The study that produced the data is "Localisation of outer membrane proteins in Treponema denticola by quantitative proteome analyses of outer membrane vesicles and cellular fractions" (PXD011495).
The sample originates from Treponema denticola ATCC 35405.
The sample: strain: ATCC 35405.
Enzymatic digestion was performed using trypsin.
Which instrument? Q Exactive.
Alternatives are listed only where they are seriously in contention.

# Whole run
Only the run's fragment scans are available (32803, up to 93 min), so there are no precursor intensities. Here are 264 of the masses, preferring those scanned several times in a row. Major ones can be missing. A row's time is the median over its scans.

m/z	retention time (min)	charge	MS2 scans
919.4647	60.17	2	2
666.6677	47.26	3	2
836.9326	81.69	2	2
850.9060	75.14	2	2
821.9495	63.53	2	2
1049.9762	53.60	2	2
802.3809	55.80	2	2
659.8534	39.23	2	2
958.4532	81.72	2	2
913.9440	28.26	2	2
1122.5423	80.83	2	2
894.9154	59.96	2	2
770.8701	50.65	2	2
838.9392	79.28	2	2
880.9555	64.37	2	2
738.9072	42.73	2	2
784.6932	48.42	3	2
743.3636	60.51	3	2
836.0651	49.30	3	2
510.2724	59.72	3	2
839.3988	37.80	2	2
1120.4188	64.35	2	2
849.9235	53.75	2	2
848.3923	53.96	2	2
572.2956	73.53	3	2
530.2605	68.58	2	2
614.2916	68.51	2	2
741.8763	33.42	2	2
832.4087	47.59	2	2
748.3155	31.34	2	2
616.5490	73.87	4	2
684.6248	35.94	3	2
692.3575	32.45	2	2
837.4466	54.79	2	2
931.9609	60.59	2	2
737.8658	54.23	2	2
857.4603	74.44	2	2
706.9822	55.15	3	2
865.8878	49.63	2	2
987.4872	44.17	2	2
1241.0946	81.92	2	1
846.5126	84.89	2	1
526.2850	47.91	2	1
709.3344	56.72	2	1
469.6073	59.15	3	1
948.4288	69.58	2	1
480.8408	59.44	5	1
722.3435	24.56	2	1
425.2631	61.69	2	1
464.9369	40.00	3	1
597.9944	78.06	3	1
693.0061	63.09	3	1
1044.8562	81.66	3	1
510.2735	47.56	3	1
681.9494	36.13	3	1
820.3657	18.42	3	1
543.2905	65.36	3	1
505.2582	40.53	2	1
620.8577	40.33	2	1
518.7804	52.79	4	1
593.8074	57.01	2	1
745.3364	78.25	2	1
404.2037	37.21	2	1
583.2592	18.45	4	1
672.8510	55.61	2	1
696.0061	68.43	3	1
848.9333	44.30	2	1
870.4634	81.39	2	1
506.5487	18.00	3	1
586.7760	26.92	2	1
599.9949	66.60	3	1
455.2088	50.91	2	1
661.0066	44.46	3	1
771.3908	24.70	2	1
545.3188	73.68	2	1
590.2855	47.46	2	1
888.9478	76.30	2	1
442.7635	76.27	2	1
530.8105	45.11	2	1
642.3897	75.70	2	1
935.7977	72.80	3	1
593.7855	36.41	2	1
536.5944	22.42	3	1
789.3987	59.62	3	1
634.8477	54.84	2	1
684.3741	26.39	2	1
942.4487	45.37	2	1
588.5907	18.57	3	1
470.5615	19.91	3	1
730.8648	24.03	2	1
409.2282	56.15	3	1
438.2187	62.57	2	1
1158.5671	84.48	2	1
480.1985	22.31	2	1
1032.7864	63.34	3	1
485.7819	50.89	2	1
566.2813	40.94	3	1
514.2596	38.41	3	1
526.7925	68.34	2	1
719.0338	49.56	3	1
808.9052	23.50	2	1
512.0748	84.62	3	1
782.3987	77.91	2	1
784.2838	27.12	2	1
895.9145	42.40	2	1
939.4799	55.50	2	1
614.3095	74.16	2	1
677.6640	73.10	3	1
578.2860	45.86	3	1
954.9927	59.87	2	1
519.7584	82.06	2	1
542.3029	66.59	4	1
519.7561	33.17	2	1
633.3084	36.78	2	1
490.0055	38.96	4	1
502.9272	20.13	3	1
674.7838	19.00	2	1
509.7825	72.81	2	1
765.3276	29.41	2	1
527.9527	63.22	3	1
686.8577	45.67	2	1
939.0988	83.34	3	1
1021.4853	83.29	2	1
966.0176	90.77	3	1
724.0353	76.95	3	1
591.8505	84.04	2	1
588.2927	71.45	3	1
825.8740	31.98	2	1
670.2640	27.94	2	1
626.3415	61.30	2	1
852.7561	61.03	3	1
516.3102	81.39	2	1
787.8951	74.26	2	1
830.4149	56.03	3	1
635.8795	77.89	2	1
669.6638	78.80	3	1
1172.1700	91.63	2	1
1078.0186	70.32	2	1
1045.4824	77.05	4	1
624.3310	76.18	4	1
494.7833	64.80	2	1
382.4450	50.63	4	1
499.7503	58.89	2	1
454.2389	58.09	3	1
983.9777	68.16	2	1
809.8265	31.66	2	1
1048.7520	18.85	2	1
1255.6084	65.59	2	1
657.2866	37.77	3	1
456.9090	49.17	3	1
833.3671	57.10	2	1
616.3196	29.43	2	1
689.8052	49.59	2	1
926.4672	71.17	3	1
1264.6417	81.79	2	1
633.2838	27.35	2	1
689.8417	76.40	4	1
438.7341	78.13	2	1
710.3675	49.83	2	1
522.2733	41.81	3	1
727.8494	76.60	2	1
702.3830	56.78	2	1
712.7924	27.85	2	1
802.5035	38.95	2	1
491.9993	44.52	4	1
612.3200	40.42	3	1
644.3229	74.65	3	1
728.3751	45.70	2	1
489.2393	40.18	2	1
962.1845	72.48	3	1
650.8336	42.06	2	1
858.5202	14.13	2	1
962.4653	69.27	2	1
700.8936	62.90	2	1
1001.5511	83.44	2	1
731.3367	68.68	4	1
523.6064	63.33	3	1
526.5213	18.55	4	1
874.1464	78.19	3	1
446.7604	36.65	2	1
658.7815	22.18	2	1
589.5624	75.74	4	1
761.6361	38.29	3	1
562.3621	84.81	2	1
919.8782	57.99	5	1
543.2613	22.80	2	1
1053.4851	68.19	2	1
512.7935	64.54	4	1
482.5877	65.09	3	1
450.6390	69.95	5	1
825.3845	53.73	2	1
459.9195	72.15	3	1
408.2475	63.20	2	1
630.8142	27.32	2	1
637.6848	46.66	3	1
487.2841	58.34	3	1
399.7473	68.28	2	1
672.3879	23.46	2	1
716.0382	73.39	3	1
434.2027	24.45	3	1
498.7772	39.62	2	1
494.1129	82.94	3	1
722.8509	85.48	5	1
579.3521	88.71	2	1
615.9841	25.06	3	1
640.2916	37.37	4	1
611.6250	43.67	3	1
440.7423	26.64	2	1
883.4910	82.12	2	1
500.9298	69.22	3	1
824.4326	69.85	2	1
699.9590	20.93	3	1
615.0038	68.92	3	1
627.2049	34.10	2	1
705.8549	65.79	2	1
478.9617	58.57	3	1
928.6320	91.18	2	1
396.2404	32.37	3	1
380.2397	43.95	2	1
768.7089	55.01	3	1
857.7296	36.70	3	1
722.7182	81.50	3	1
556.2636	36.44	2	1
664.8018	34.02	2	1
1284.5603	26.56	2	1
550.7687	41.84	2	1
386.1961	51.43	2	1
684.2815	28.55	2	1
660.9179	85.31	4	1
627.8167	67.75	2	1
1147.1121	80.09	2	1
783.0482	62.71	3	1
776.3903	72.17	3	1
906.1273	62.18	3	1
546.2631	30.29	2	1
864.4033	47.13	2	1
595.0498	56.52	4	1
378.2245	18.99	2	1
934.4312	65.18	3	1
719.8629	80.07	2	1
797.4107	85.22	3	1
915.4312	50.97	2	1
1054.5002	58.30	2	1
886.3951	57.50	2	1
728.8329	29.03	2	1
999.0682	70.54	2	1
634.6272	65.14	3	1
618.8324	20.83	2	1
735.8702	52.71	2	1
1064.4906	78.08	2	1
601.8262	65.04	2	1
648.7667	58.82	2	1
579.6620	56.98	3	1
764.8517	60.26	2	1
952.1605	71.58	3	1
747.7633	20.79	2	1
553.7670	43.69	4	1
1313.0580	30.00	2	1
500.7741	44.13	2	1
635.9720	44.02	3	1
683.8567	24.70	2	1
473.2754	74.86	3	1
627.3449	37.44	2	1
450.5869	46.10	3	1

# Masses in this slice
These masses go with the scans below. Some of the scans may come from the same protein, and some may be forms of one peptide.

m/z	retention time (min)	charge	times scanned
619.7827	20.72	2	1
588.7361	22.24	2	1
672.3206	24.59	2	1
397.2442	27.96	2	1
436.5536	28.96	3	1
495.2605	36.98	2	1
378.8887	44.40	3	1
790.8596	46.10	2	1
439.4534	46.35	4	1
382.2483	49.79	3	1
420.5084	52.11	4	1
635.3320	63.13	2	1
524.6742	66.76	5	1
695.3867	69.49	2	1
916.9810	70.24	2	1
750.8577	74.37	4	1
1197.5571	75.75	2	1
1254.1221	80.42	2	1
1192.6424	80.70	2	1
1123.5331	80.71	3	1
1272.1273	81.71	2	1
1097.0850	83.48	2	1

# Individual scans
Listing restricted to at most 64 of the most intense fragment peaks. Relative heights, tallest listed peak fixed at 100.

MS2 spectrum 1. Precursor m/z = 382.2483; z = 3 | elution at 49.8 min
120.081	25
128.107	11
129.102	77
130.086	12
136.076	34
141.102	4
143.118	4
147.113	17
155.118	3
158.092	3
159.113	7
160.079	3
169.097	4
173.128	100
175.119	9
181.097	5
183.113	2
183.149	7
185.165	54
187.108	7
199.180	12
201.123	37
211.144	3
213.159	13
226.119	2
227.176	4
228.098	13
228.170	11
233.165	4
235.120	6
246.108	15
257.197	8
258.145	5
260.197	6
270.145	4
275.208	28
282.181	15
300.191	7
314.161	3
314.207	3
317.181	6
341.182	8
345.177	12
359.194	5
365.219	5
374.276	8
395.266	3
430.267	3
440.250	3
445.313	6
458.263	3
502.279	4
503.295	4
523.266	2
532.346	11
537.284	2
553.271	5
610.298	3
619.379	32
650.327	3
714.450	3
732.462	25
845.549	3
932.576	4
Peak identities:
y(1) +K: 147.113
y(2) +K: 275.208
y(3) +V: 374.276
y(4) +A: 445.313
y(5) +S: 532.346
y(6) +S: 619.379
y(7) +L: 732.462
y(8) +L: 845.549
y(9) +S: 932.576
b(2) +IV: 213.159
b(3) +S: 300.191
y(1)-18: 129.102
y(1)-17: 130.086
y(2)-18: 257.197
y(7)-18: 714.450
b(3)-18: 282.181
b(4)-18: 395.266
a(2): 185.165
SSA-18 internal: 228.098
SSA internal: 246.108
SAV internal: 258.145
SLL internal: 314.207
SSAV internal: 345.177
LSSA internal: 359.194
Interpretation: IVSLLSSAVKK
ID confidence: 99%
Alternatives: none close
Source protein: Peptidase, M20/M25/M40 family (TDE_0068, Q73RM0)

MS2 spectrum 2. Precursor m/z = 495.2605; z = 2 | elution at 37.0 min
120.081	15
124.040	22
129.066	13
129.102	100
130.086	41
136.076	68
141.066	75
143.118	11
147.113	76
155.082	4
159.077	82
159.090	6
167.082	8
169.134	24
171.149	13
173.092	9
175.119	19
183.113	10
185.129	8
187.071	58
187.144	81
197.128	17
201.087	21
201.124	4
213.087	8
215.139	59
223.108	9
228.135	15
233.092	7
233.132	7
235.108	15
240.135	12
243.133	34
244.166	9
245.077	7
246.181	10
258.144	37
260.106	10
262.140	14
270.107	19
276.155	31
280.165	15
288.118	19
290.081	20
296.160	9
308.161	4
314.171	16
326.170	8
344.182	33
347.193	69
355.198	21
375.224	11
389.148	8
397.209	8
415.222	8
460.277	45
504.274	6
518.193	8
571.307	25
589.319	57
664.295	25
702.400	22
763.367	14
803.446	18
Peak identities:
y(1) +K: 147.113
y(2) +E: 276.155
y(3) +A: 347.193
y(4) +I: 460.277
y(5) +E: 589.319
y(6) +I: 702.400
y(7) +T: 803.446
b(2) +GE: 187.071
b(3) +T: 288.118
y(1)-18: 129.102
y(1)-17: 130.086
y(2)-18: 258.144
y(5)-18: 571.307
b(3)-18: 270.107
a(2): 159.077
EIA-18 internal: 296.160
EIA internal: 314.171
ETI-18 internal: 326.170
ETI internal: 344.182
Interpretation: GETIEIAEK
ID confidence: 99%
Alternatives: none close
Source protein: Peptidase, M20/M25/M40 family (TDE_0068, Q73RM0)
Probable co-eluting peptide: GAVVC[Carbamidomethyl]ELDK/2 at m/z 495.75, with b(2) 129.066, b(3) 228.135, y(2) 262.140, y(3) 375.224, y(5) 664.295, y(6) 763.367

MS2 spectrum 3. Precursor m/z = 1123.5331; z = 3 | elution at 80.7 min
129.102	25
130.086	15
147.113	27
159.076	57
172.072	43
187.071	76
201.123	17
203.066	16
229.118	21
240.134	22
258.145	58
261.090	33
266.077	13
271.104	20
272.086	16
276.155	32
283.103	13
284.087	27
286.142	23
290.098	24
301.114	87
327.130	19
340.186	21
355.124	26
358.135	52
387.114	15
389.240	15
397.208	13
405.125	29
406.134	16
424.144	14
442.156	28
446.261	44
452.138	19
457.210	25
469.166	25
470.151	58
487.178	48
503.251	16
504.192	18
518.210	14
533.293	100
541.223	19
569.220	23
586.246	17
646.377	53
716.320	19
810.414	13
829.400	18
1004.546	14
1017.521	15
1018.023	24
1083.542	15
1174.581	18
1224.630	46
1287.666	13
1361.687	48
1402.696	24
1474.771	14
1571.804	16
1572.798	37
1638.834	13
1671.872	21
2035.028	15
Peak identities:
y(1) +K: 147.113
y(2) +E: 276.155
y(3) +L: 389.240
y(4) +G: 446.261
y(5) +S: 533.293
y(6) +I: 646.377
y(9) +NMI: 1004.546
y(11) +GY: 1224.630
y(12) +H: 1361.687
y(13) +I: 1474.771
y(18)^2+: 1017.521
b(2) +DA: 187.071
b(3) +N: 301.114
b(4) +G: 358.135
b(5) +E: 487.178
b(6) +V: 586.246
y(1)-18: 129.102
y(1)-17: 130.086
y(2)-18: 258.145
y(14)-18^2+: 810.414
b(3)-18: 283.103
b(3)-17: 284.087
b(5)-18: 469.166
b(5)-17: 470.151
b(6)-17: 569.220
a(2): 159.076
NG internal: 172.072
IS internal: 201.123
DS internal: 203.066
EV internal: 229.118
DSS-18 internal: 272.086
GEV internal: 286.142
DSS internal: 290.098
PLE internal: 340.186
GPLE internal: 397.208
DSSD internal: 405.125
PLEY internal: 503.251
y(18)^2+ isotope: 1018.023
Interpretation: DANGEVLDSSDVMGPLEYIHGYNMIISGLEK isolated at M+2
ID confidence: 99%
Alternatives: none close
Source protein: Peptidyl-prolyl cis-trans isomerase (TDE_1925, Q73LE0)

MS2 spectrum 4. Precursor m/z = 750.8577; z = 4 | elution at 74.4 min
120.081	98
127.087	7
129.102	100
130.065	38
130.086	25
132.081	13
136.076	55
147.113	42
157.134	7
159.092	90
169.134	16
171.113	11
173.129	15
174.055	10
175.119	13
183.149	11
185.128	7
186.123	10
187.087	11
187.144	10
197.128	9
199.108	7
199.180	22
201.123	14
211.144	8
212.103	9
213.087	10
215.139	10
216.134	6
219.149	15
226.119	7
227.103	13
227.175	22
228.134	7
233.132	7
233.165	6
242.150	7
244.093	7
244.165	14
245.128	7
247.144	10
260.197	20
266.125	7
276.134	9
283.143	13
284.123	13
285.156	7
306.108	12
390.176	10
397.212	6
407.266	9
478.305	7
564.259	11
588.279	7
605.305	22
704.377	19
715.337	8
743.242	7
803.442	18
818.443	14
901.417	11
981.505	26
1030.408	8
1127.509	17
Peak identities:
y(1) +K: 147.113
y(2) +I: 260.197
y(3) +F: 407.266
y(4) +A: 478.305
y(8): 981.505
b(2) +SK: 216.134
b(6): 605.305
b(7) +V: 704.377
b(8) +V: 803.442
y(1)-18: 129.102
y(1)-17: 130.086
b(2)-17: 199.108
b(6)-17: 588.279
AV internal: 171.113
SL-28 internal: 173.129
KG internal: 186.123
SL internal: 201.123
PN internal: 212.103
QP internal: 226.119
NE internal: 244.093
HQ internal: 266.125
NAV internal: 285.156
GFNA internal: 390.176
imm. F: 120.081
imm. Y: 136.076
imm. W: 159.092
Interpretation: SKGFNAVVWSSLDDSC[Carbamidomethyl]HQPNEYAFIK isolated at M+1
ID confidence: 90%
Alternatives: none close
Source protein: Peptidase, M20/M25/M40 family (TDE_0068, Q73RM0)

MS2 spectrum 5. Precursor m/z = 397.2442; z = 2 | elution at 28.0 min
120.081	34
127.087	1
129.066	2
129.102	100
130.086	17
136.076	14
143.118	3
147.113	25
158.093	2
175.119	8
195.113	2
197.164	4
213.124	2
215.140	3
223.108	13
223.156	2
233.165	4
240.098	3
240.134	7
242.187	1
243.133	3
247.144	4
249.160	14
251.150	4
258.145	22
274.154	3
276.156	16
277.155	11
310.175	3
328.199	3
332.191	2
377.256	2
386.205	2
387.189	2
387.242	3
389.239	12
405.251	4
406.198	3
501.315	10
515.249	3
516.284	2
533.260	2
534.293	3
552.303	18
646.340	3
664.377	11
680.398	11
Peak identities:
y(1) +R: 175.119
y(5): 501.315
y(6) +Y: 664.377
y(1)-17: 158.093
y(3)-17: 328.199
b(2)-18: 274.154
imm. Y: 136.076
Interpretation: KYGVGIR isolated at M+1
ID confidence: 70%
Alternatives: another sequence or form (30%)
Source protein: Peptidase, M20/M25/M40 family (TDE_0068, Q73RM0), if the peptide is right

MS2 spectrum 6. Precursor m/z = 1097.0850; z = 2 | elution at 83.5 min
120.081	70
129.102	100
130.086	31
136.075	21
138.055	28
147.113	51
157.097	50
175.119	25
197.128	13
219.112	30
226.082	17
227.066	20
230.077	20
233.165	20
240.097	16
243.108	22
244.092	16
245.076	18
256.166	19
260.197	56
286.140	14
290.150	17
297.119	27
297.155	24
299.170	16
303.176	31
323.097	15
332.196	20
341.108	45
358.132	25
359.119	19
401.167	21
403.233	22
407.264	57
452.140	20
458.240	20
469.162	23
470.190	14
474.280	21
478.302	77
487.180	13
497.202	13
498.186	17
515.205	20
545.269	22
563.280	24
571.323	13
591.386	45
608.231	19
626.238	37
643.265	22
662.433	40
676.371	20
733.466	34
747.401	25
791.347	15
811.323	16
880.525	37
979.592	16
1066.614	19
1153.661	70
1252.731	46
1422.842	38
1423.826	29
Peak identities:
y(1) +K: 147.113
y(2) +I: 260.197
y(3) +F: 407.264
y(4) +A: 478.302
y(5) +L: 591.386
y(6) +A: 662.433
y(7) +A: 733.466
y(8) +F: 880.525
y(9) +V: 979.592
y(10) +S: 1066.614
y(11) +S: 1153.661
y(12) +V: 1252.731
y(14) +GL: 1422.842
b(2) +GV: 157.097
b(3) +E: 286.140
b(4) +D: 401.167
b(5) +N: 515.205
b(6) +Q: 643.265
y(1)-17: 130.086
b(5)-18: 497.202
b(5)-17: 498.186
b(6)-17: 626.238
b(8)-17: 811.323
a(2): 129.102
FA internal: 219.112
ED-18 internal: 227.066
DN internal: 230.077
NQ internal: 243.108
ED internal: 245.076
AAL internal: 256.166
FAA internal: 290.150
QGL internal: 299.170
LAF internal: 332.196
EDN-18 internal: 341.108
EDN internal: 359.119
FAAL internal: 403.233
EDNQ internal: 487.180
imm. F: 120.081
Interpretation: GVEDNQQGLVSSVFAALAFIK
ID confidence: 99%
Alternatives: none close
Source protein: Peptidase, M20/M25/M40 family (TDE_0068, Q73RM0)

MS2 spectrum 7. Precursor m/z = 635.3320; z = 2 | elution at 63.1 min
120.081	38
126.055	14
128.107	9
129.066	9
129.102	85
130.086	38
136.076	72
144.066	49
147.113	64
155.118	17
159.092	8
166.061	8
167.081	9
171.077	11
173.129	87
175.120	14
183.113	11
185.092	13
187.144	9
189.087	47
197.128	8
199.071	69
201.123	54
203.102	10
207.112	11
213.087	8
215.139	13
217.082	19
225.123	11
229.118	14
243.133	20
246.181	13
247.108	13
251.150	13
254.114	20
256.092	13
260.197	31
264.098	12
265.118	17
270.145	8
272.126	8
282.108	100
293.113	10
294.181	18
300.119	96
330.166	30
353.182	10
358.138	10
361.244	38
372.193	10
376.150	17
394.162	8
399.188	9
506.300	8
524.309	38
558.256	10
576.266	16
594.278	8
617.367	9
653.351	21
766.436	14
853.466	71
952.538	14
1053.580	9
Peak identities:
y(1) +K: 147.113
y(2) +L: 260.197
y(3) +T: 361.244
y(4) +Y: 524.309
y(5) +E: 653.351
y(6) +L: 766.436
y(7) +S: 853.466
y(8) +V: 952.538
y(9) +T: 1053.580
b(2) +DT: 217.082
y(1)-18: 129.102
y(1)-17: 130.086
y(4)-18: 506.300
b(2)-18: 199.071
b(3)-18: 300.119
b(4)-18: 399.188
a(2): 189.087
TV-28 internal: 173.129
TV-18 internal: 183.113
TT-18 internal: 185.092
TL-28 internal: 187.144
TL-18 internal: 197.128
TV internal: 201.123
TT internal: 203.102
TL internal: 215.139
LE-18 internal: 225.123
LE internal: 243.133
YT-18 internal: 247.108
YT internal: 265.118
EY internal: 293.113
SLE internal: 330.166
EYT-18 internal: 376.150
EYT internal: 394.162
imm. Y: 136.076
Interpretation: DTTVSLEYTLK
ID confidence: 99%
Alternatives: none close
Source protein: Peptidyl-prolyl cis-trans isomerase (TDE_1925, Q73LE0)

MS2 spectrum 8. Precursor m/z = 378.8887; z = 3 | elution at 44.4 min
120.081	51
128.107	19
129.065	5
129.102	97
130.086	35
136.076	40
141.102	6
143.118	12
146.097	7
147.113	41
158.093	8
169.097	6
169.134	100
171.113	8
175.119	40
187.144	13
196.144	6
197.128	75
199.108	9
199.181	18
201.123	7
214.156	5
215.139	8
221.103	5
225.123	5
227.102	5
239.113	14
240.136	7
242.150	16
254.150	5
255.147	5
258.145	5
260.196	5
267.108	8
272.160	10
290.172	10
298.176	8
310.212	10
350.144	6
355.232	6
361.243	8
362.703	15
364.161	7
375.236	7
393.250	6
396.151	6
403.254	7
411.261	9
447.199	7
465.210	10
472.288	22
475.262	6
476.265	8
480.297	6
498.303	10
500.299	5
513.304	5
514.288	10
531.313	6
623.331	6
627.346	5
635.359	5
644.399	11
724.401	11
Peak identities:
y(1) +K: 147.113
y(2) +I: 260.196
y(3) +T: 361.243
y(4) +H: 498.303
y(5) +E: 627.346
y(6) +P: 724.401
y(6)^2+: 362.703
b(2) +[Delta:H(2)C(2)]-LG: 197.128
b(3) +I: 310.212
b(4) +T: 411.261
y(1)-18: 129.102
y(1)-17: 130.086
y(4)-18: 480.297
b(4)-18: 393.250
a(2): 169.134
GIT-18 internal: 254.150
GIT internal: 272.160
PEH internal: 364.161
TPEH internal: 465.210
Interpretation: [Delta:H(2)C(2)]-LGITPEHTIK
ID confidence: 80%
Alternatives: another sequence or form (20%)
Source protein: Peptidase, M20/M25/M40 family (TDE_0068, Q73RM0), if the peptide is right

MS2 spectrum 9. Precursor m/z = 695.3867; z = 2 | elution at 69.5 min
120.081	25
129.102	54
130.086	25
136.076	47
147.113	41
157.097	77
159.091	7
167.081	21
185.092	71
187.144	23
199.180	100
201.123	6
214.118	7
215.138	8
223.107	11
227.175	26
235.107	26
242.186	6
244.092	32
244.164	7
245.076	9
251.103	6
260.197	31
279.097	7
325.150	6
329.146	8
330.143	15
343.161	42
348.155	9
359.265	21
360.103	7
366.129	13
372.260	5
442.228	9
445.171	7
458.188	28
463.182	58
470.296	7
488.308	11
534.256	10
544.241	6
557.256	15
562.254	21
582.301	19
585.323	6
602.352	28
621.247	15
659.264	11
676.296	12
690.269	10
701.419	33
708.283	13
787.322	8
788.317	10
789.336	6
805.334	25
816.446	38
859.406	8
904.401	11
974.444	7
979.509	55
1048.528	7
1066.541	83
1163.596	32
Peak identities:
y(1) +K: 147.113
y(2) +L: 260.197
y(3) +V: 359.265
y(4) +E: 488.308
y(5) +N: 602.352
y(6) +V: 701.419
y(7) +D: 816.446
y(8) +Y: 979.509
y(9) +S: 1066.541
y(10) +P: 1163.596
y(10)^2+: 582.301
b(2) +IL: 227.175
y(1)-18: 129.102
y(1)-17: 130.086
y(2)-18: 242.186
y(4)-18: 470.296
y(5)-17: 585.323
y(9)-18: 1048.528
a(2): 199.180
PS-28 internal: 157.097
PS-18 internal: 167.081
PS internal: 185.092
VN internal: 214.118
SY-28 internal: 223.107
NE internal: 244.092
SY internal: 251.103
YD internal: 279.097
VNE-18 internal: 325.150
DVN internal: 329.146
PSY-18 internal: 330.143
VNE internal: 343.161
PSY internal: 348.155
SYD internal: 366.129
VNEV internal: 442.228
DVNE internal: 458.188
PSYD internal: 463.182
PSYDV internal: 562.254
PSYDVN internal: 676.296
imm. Y: 136.076
Interpretation: ILPSYDVNEVLK
ID confidence: 99%
Alternatives: none close
Source protein: Peptidase, M20/M25/M40 family (TDE_0068, Q73RM0)

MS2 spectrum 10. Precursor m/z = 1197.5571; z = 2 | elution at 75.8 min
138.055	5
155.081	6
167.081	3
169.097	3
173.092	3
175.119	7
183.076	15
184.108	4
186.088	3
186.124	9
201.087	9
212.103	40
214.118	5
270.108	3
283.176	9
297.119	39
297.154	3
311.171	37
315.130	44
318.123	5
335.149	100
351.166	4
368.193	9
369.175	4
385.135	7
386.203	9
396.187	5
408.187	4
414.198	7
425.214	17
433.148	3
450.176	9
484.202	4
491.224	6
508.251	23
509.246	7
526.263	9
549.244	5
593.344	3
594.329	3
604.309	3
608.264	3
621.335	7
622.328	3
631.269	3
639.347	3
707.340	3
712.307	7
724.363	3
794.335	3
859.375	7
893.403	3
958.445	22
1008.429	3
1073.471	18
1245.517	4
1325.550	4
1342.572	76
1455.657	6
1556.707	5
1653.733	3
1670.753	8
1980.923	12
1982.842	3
Peak identities:
y(1) +R: 175.119
y(2) +C[Carbamidomethyl]: 335.149
y(3) +D: 450.176
y(4) +V: 549.244
y(5) +Y: 712.307
y(6) +F: 859.375
y(7) +V: 958.445
y(8) +D: 1073.471
y(10) +GD: 1245.517
y(11) +P: 1342.572
y(12) +I: 1455.657
y(13) +T: 1556.707
y(14) +N: 1670.753
y(17) +PNV: 1980.923
b(2) +EA: 201.087
b(3) +N: 315.130
b(4) +V: 414.198
b(7) +PNV: 724.363
y(2)-17: 318.123
y(3)-17: 433.148
y(11)-17: 1325.550
y(14)-17: 1653.733
b(2)-18: 183.076
b(3)-18: 297.119
b(4)-18: 396.187
b(6)-17: 608.264
b(7)-17: 707.340
a(2): 173.092
a(4): 386.203
PG internal: 155.081
PN-28 internal: 184.108
AN internal: 186.088
NV-28 internal: 186.124
PN internal: 212.103
NV internal: 214.118
PGD internal: 270.108
NVP internal: 311.171
PGDD internal: 385.135
NVPN internal: 425.214
PGDDV internal: 484.202
PNVNT internal: 526.263
PGDDVF internal: 631.269
PNVNTI internal: 639.347
Interpretation: EANVPNVNTIPGDDVFYVDC[Carbamidomethyl]R
ID confidence: 99%
Alternatives: none close
Source protein: Peptidase, M20/M25/M40 family (TDE_0068, Q73RM0)

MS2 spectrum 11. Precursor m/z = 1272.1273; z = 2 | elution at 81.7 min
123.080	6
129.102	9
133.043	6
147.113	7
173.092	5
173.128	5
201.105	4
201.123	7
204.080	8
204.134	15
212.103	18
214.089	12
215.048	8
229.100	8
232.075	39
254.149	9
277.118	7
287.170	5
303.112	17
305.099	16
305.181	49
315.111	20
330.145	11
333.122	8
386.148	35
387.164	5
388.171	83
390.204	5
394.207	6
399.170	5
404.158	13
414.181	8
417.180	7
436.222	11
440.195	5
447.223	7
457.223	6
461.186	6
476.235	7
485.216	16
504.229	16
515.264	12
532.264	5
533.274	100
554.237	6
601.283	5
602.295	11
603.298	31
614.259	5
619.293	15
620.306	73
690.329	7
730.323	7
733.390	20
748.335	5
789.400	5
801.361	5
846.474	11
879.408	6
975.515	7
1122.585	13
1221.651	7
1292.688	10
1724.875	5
Peak identities: -
Interpretation: none found

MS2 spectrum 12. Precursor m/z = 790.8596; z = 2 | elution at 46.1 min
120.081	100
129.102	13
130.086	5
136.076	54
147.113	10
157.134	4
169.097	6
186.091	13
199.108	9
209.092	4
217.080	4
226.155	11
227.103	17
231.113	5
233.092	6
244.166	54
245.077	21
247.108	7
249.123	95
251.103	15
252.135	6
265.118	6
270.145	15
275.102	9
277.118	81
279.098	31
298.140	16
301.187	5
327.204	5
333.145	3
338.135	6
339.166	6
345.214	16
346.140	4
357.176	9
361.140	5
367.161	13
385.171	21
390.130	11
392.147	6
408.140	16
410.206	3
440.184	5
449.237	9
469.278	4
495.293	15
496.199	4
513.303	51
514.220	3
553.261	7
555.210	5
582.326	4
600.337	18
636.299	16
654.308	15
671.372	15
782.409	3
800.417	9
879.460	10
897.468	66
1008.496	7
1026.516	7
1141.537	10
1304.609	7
Peak identities:
y(1) +K: 147.113
y(2) +P: 244.166
y(3) +T: 345.214
y(5) +PA: 513.303
y(6) +S: 600.337
y(7) +A: 671.372
y(8) +E: 800.417
y(9) +P: 897.468
y(9)^2+: 449.237
y(10) +E: 1026.516
y(11) +D: 1141.537
y(12) +Y: 1304.609
b(2) +FE: 277.118
b(3) +Y: 440.184
b(4) +D: 555.210
y(1)-18: 129.102
y(1)-17: 130.086
y(2)-18: 226.155
y(3)-18: 327.204
y(5)-18: 495.293
y(6)-18: 582.326
y(8)-18: 782.409
y(9)-18: 879.460
y(10)-18: 1008.496
a(2): 249.123
PA internal: 169.097
TP internal: 199.108
EP-18 internal: 209.092
DE-28 internal: 217.080
EP internal: 227.103
DE internal: 245.077
YD-28 internal: 251.103
PAT-18 internal: 252.135
PAT internal: 270.145
YD internal: 279.098
PEA internal: 298.140
SPAT internal: 357.176
PEAS internal: 385.171
EYD-18 internal: 390.130
EYD internal: 408.140
PEASPA internal: 553.261
imm. F: 120.081
imm. Y: 136.076
Interpretation: FEYDEPEASPATPK
ID confidence: 99%
Alternatives: none close
Source protein: Peptidase, M20/M25/M40 family (TDE_0068, Q73RM0)

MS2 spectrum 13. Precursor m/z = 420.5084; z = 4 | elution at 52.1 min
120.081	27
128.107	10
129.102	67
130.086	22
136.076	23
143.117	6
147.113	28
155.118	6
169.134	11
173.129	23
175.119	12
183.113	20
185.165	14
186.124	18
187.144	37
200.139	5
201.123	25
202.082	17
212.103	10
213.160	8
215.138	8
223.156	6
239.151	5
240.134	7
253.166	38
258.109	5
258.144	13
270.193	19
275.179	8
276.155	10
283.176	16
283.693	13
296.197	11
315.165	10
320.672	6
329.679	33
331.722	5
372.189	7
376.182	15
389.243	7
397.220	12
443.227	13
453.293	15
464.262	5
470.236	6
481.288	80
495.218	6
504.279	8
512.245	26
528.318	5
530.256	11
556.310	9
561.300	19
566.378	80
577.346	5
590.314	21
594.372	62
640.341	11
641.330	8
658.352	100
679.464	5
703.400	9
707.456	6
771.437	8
Peak identities:
y(1) +K: 147.113
y(3) +ND: 376.182
y(4) +K: 504.279
y(5) +G: 561.300
y(6) +P: 658.352
y(6)^2+: 329.679
y(7) +I: 771.437
b(2) +IR: 270.193
b(4) +PN: 481.288
b(5) +L: 594.372
b(6) +I: 707.456
y(1)-18: 129.102
y(1)-17: 130.086
y(6)-18: 640.341
y(6)-17: 641.330
y(6)-18^2+: 320.672
b(2)-17: 253.166
b(3)-18^2+: 175.119
b(4)-17: 464.262
b(5)-17: 577.346
a(4): 453.293
a(5): 566.378
a(6): 679.464
VT-28 internal: 173.129
VT-18 internal: 183.113
IV-28 internal: 185.165
GK internal: 186.124
TI-28 internal: 187.144
VT internal: 201.123
PN internal: 212.103
IV internal: 213.160
TI internal: 215.138
PGK internal: 283.176
PGKN internal: 397.220
PGKND internal: 512.245
Interpretation: IRPNLIVTIPGKNDK isolated at M+1
ID confidence: 99%
Alternatives: none close
Source protein: Peptidase, M20/M25/M40 family (TDE_0068, Q73RM0)

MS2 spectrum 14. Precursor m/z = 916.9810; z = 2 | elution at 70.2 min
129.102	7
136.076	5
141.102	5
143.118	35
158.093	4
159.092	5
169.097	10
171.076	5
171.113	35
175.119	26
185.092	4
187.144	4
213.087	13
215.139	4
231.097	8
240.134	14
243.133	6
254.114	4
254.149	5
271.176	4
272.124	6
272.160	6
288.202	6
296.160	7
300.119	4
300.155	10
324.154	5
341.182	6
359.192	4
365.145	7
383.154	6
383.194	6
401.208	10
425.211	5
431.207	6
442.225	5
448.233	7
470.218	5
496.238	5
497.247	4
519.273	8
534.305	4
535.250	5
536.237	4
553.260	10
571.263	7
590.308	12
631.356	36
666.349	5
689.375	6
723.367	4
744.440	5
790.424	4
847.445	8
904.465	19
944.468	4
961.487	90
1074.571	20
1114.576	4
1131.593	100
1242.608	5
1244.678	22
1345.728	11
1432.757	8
Peak identities:
y(1) +R: 175.119
y(2) +L: 288.202
y(3) +C[Carbamidomethyl]: 448.233
y(4) +A: 519.273
y(5) +A: 590.308
y(6) +V: 689.375
y(7) +T: 790.424
y(8) +G: 847.445
y(9) +G: 904.465
y(10) +G: 961.487
y(11) +I: 1074.571
y(12) +G: 1131.593
y(13) +I: 1244.678
y(14) +T: 1345.728
y(15) +S: 1432.757
b(2) +GI: 171.113
b(3) +E: 300.155
y(1)-17: 158.093
y(2)-17: 271.176
y(3)-17: 431.207
y(10)-17: 944.468
y(12)-17: 1114.576
b(4)-18: 383.194
a(2): 143.118
a(3): 272.160
TI-28 internal: 187.144
ET-18 internal: 213.087
TI internal: 215.139
ET internal: 231.097
IE internal: 243.133
STIG internal: 359.192
Interpretation: GIETSTIGIGGGTVAAC[Carbamidomethyl]LR
ID confidence: 99%
Alternatives: none close
Source protein: Peptidase, M20/M25/M40 family (TDE_0068, Q73RM0)

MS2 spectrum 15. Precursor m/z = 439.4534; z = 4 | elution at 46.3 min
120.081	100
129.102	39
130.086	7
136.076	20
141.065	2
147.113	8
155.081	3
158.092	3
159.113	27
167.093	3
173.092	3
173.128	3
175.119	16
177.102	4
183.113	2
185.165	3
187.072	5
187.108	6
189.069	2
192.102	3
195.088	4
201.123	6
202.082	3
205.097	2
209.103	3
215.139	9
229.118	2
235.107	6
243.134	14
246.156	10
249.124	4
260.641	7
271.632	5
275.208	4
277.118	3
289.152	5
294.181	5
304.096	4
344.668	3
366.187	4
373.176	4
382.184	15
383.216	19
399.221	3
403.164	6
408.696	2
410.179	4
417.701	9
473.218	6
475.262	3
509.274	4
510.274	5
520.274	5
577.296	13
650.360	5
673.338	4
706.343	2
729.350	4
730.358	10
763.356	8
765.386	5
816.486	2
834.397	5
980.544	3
Peak identities:
y(1) +R: 175.119
y(2) +A: 246.156
y(3) +H: 383.216
y(4) +H: 520.274
y(4)^2+: 260.641
y(5) +G: 577.296
y(5)^2+: 289.152
y(6) +E: 706.343
y(7) +G: 763.356
y(7)^2+: 382.184
y(8) +A: 834.397
y(8)^2+: 417.701
b(2) +LE: 243.134
b(4) +VG: 399.221
y(1)-17: 158.092
y(3)-17: 366.187
y(6)-18^2+: 344.668
y(7)-18^2+: 373.176
y(8)-18^2+: 408.696
y(9)-18^2+: 473.218
a(2): 215.139
GH-28 internal: 167.093
GE internal: 187.072
GM internal: 189.069
GH internal: 195.088
EV-28 internal: 201.123
HA internal: 209.103
EV internal: 229.118
FE-28 internal: 249.124
FE internal: 277.118
GMD internal: 304.096
VGMD internal: 403.164
imm. F: 120.081
Interpretation: LEVGMDFEAGEGHHAR
ID confidence: 99%
Alternatives: none close
Source protein: Peptidyl-prolyl cis-trans isomerase (TDE_1925, Q73LE0)

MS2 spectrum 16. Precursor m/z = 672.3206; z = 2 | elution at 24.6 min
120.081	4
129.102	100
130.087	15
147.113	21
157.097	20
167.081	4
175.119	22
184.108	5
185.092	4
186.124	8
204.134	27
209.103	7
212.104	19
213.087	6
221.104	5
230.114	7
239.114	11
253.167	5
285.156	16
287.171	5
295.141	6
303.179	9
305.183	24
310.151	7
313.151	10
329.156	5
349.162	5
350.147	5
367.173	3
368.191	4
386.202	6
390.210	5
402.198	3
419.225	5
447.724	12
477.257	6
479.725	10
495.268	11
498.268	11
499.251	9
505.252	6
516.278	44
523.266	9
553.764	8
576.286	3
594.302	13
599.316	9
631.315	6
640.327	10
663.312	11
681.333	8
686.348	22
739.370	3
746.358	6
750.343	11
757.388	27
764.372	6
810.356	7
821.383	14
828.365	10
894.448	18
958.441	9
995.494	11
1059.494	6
Peak identities:
y(1) +K: 147.113
y(2) +G: 204.134
y(3) +T: 305.183
y(4) +N: 419.225
y(5) +P: 516.278
y(6) +M[Oxidation]: 663.312
y(7) +S: 750.343
y(8) +A: 821.383
y(9) +H: 958.441
y(9)^2+: 479.725
y(10) +T: 1059.494
b(2) +GV: 157.097
b(3) +Q: 285.156
b(4) +T: 386.202
b(5) +H: 523.266
b(6) +A: 594.302
b(7) +S: 681.333
b(8) +M[Oxidation]: 828.365
y(1)-17: 130.087
y(2)-18: 186.124
y(3)-18: 287.171
y(4)-17: 402.198
y(5)-18: 498.268
y(5)-17: 499.251
y(6)-64: 599.316
y(7)-64: 686.348
y(8)-64: 757.388
y(9)-64: 894.448
y(9)-64^2+: 447.724
y(10)-64: 995.494
b(4)-18: 368.191
b(5)-18: 505.252
b(6)-18: 576.286
b(8)-64: 764.372
b(8)-18: 810.356
a(2): 129.102
a(5): 495.268
precursor-64^2+: 640.327
PN-28 internal: 184.108
HA internal: 209.103
PN internal: 212.104
TH-18 internal: 221.104
QT internal: 230.114
TH internal: 239.114
PNT-18 internal: 295.141
THA internal: 310.151
PNT internal: 313.151
QTH-18 internal: 349.162
QTH internal: 367.173
Interpretation: GVQTHASM[Oxidation]PNTGK
ID confidence: 99%
Alternatives: none close
Source protein: Peptidase, M20/M25/M40 family (TDE_0068, Q73RM0)

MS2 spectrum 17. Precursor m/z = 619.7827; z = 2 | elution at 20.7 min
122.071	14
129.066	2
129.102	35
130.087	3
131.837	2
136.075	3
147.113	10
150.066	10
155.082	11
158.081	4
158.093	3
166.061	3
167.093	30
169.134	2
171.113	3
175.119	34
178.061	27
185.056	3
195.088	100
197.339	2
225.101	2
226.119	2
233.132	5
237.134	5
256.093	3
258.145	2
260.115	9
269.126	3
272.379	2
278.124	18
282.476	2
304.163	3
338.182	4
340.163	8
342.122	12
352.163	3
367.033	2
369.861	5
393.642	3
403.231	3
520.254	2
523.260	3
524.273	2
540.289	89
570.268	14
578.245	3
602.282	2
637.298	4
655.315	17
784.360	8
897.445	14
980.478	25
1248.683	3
Peak identities: -
Interpretation: unassigned

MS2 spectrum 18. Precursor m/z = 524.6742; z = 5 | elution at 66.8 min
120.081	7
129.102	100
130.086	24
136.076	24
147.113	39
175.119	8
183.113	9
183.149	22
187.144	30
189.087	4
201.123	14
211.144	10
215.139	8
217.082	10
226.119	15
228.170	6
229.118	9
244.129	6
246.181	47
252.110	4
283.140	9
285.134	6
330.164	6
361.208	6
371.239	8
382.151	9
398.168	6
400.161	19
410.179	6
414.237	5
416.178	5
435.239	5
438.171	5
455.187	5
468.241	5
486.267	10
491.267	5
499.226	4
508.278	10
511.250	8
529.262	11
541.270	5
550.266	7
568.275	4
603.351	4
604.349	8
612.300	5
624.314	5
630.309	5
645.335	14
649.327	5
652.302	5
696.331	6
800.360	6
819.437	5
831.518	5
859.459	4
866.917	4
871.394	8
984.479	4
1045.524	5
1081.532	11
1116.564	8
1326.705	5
Peak identities:
y(1) +K: 147.113
y(2) +V: 246.181
y(3) +D: 361.208
y(4) +F: 508.278
y(5) +H: 645.335
y(7) +TL: 859.459
y(9) +GE: 1045.524
y(10) +A: 1116.564
y(12) +PL: 1326.705
b(2) +ID: 229.118
b(5) +GDK: 529.262
y(1)-18: 129.102
y(1)-17: 130.086
y(2)-18: 228.170
b(5)-18: 511.250
a(2): 201.123
TID internal: 330.164
HFD internal: 400.161
GDKI internal: 414.237
DGDK internal: 416.178
DANH internal: 438.171
HFDV internal: 499.226
imm. F: 120.081
Interpretation: IDGDKITIDANHPLAGETLHFDVK
ID confidence: 90%
Alternatives: none close
Source protein: Peptidyl-prolyl cis-trans isomerase (TDE_1925, Q73LE0)

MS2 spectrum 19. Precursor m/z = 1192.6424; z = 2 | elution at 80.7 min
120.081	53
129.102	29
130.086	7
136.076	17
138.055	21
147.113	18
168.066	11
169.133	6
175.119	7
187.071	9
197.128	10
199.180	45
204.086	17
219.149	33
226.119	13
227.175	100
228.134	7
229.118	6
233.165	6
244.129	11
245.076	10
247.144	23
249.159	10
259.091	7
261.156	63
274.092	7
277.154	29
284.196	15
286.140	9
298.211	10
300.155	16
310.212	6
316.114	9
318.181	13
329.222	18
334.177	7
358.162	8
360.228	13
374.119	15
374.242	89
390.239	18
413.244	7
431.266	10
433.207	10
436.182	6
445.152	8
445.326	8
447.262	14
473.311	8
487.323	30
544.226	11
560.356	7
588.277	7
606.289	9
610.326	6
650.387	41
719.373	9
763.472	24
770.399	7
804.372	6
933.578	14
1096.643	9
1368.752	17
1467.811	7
Peak identities:
y(1) +K: 147.113
y(2) +N: 261.156
y(4) +LL: 487.323
y(5) +Y: 650.387
y(6) +I: 763.472
y(8) +GI: 933.578
y(9) +Y: 1096.643
y(12) +GSQ: 1368.752
y(13) +V: 1467.811
b(2) +LL: 227.175
b(3) +F: 374.242
b(4) +V: 473.311
y(1)-18: 129.102
y(1)-17: 130.086
y(2)-17: 244.129
a(2): 199.180
AD internal: 187.071
FV-28 internal: 219.149
LN internal: 228.134
EV internal: 229.118
DE internal: 245.076
FV internal: 247.144
IY-28 internal: 249.159
EE internal: 259.091
IY internal: 277.154
GII internal: 284.196
VAD internal: 286.140
ADE internal: 316.114
FVA internal: 318.181
YGI internal: 334.177
EEV internal: 358.162
LFV internal: 360.228
DEE internal: 374.119
IIY internal: 390.239
LFVA internal: 431.266
FVAD internal: 433.207
GSQY internal: 436.182
YGII internal: 447.262
imm. F: 120.081
imm. Y: 136.076
Interpretation: LLFVADEEVGSQYGIIYLLNK
ID confidence: 99%
Alternatives: none close
Source protein: Peptidase, M20/M25/M40 family (TDE_0068, Q73RM0)

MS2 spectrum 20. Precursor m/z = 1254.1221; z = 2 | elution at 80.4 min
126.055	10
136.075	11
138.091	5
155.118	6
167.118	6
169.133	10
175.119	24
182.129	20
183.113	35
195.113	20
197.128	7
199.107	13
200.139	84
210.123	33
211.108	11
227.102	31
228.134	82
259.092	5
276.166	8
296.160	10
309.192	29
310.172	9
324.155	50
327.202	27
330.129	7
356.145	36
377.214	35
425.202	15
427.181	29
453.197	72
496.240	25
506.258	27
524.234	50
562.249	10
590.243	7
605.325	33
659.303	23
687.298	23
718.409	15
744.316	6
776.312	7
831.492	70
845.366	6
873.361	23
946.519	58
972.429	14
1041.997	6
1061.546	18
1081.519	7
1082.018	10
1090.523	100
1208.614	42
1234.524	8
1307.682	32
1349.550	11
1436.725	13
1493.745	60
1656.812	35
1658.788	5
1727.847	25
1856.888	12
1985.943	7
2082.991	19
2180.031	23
Peak identities:
y(1) +R: 175.119
y(2) +T: 276.166
y(3) +T: 377.214
y(4) +E: 506.258
y(5) +V: 605.325
y(6) +I: 718.409
y(7) +L: 831.492
y(8) +D: 946.519
y(9) +D: 1061.546
y(10) +F: 1208.614
y(11) +V: 1307.682
y(12) +E: 1436.725
y(13) +G: 1493.745
y(14) +Y: 1656.812
y(15) +A: 1727.847
y(16) +E: 1856.888
y(17) +E: 1985.943
y(18) +P: 2082.991
y(18)^2+: 1041.997
y(19) +P: 2180.031
y(19)^2+: 1090.523
b(2) +QV: 228.134
b(3) +V: 327.202
y(19)-18^2+: 1081.519
y(19)-17^2+: 1082.018
b(2)-18: 210.123
b(2)-17: 211.108
b(3)-18: 309.192
a(2): 200.139
PP-28 internal: 167.118
VP-28 internal: 169.133
PP internal: 195.113
VP internal: 197.128
PE-28 internal: 199.107
PE internal: 227.102
EE internal: 259.092
PPE internal: 324.155
EEA internal: 330.129
PEE internal: 356.145
PEEA internal: 427.181
PPEE internal: 453.197
PPEEA internal: 524.234
PEEAY internal: 590.243
PPEEAY internal: 687.298
imm. Y: 136.075
Interpretation: QVVPPEEAYGEVFDDLIVETTR isolated at M+1
ID confidence: 99%
Alternatives: none close
Source protein: Peptidyl-prolyl cis-trans isomerase (TDE_1925, Q73LE0)

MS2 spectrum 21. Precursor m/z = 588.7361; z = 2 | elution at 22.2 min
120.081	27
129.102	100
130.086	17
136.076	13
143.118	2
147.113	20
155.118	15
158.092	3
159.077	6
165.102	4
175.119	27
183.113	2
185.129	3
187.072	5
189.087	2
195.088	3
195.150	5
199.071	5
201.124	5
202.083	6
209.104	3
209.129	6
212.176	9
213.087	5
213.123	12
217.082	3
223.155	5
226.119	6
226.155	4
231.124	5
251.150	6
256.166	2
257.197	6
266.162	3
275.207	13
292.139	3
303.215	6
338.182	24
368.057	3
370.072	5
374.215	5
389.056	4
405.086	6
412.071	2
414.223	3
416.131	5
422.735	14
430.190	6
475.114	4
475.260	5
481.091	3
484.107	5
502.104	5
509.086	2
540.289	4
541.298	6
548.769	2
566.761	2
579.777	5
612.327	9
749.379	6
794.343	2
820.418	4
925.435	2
Peak identities: -
Interpretation: not identified

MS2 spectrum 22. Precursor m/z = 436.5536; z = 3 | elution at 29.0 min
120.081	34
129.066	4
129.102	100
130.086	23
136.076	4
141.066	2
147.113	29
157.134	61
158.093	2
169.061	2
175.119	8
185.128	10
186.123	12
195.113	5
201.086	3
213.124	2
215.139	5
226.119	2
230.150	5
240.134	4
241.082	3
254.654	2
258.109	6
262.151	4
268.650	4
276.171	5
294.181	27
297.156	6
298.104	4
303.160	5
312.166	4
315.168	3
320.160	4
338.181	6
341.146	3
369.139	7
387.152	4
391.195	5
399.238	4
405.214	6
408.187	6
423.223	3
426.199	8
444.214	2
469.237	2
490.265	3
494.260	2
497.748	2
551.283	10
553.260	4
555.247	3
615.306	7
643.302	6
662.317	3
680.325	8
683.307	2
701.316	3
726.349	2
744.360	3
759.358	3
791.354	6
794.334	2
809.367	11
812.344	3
Peak identities:
y(1) +K: 147.113
y(2) +F: 294.181
y(3) +E: 423.223
y(4) +A: 494.260
y(5) +G: 551.283
y(6) +E: 680.325
y(7) +E: 809.367
y(8)^2+ +K: 469.237
y(9)^2+ +G: 497.748
b(2) +AL: 185.128
y(1)-18: 129.102
y(1)-17: 130.086
y(2)-18: 276.171
y(3)-18: 405.214
y(6)-18: 662.317
y(7)-18: 791.354
y(10)-18^2+: 553.260
a(2): 157.134
GA internal: 129.066
GK internal: 186.123
AE internal: 201.086
EGA internal: 258.109
EGK-18 internal: 297.156
EGK internal: 315.168
EEGA internal: 387.152
imm. F: 120.081
Interpretation: ALEGKEEGAEFK
ID confidence: 99%
Alternatives: none close
Source protein: Peptidyl-prolyl cis-trans isomerase (TDE_1925, Q73LE0)

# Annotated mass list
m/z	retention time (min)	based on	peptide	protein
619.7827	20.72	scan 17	unassigned	-
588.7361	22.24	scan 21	unassigned	-
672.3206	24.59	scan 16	GVQTHASM[Oxidation]PNTGK	Peptidase, M20/M25/M40 family (Q73RM0)
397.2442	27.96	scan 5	KYGVGIR isolated at M+1 (uncertain)	Peptidase, M20/M25/M40 family (Q73RM0), if the peptide is right
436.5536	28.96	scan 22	ALEGKEEGAEFK	Peptidyl-prolyl cis-trans isomerase (Q73LE0)
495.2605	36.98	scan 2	GETIEIAEK	Peptidase, M20/M25/M40 family (Q73RM0)
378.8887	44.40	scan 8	[Delta:H(2)C(2)]-LGITPEHTIK (uncertain)	Peptidase, M20/M25/M40 family (Q73RM0), if the peptide is right
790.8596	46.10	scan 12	FEYDEPEASPATPK	Peptidase, M20/M25/M40 family (Q73RM0)
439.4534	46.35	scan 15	LEVGMDFEAGEGHHAR	Peptidyl-prolyl cis-trans isomerase (Q73LE0)
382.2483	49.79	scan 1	IVSLLSSAVKK	Peptidase, M20/M25/M40 family (Q73RM0)
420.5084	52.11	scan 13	IRPNLIVTIPGKNDK isolated at M+1	Peptidase, M20/M25/M40 family (Q73RM0)
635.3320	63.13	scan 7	DTTVSLEYTLK	Peptidyl-prolyl cis-trans isomerase (Q73LE0)
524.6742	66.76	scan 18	IDGDKITIDANHPLAGETLHFDVK	Peptidyl-prolyl cis-trans isomerase (Q73LE0)
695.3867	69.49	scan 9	ILPSYDVNEVLK	Peptidase, M20/M25/M40 family (Q73RM0)
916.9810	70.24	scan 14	GIETSTIGIGGGTVAAC[Carbamidomethyl]LR	Peptidase, M20/M25/M40 family (Q73RM0)
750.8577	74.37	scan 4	SKGFNAVVWSSLDDSC[Carbamidomethyl]HQPNEYAFIK isolated at M+1	Peptidase, M20/M25/M40 family (Q73RM0)
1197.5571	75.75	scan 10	EANVPNVNTIPGDDVFYVDC[Carbamidomethyl]R	Peptidase, M20/M25/M40 family (Q73RM0)
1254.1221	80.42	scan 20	QVVPPEEAYGEVFDDLIVETTR isolated at M+1	Peptidyl-prolyl cis-trans isomerase (Q73LE0)
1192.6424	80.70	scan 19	LLFVADEEVGSQYGIIYLLNK	Peptidase, M20/M25/M40 family (Q73RM0)
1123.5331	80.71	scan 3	DANGEVLDSSDVMGPLEYIHGYNMIISGLEK isolated at M+2	Peptidyl-prolyl cis-trans isomerase (Q73LE0)
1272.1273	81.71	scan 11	unassigned	-
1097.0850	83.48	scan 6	GVEDNQQGLVSSVFAALAFIK	Peptidase, M20/M25/M40 family (Q73RM0)

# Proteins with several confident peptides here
- Scans 1, 2, 4, 6, 9, 10, 12, 13, 14, 16 and 19: 11 peptides of Peptidase, M20/M25/M40 family (TDE_0068, Q73RM0). These scans cover residues 73-87, 125-145, 156-176, 196-204, 215-227, 267-299, 318-331, 335-345 and 348-392 of its 411 residues. Scans 5 and 8 may belong here too.
- Scans 3, 7, 15, 18, 20 and 22: 6 peptides of Peptidyl-prolyl cis-trans isomerase (TDE_1925, Q73LE0). These scans cover residues 6-81, 90-105 and 112-135 of its 181 residues.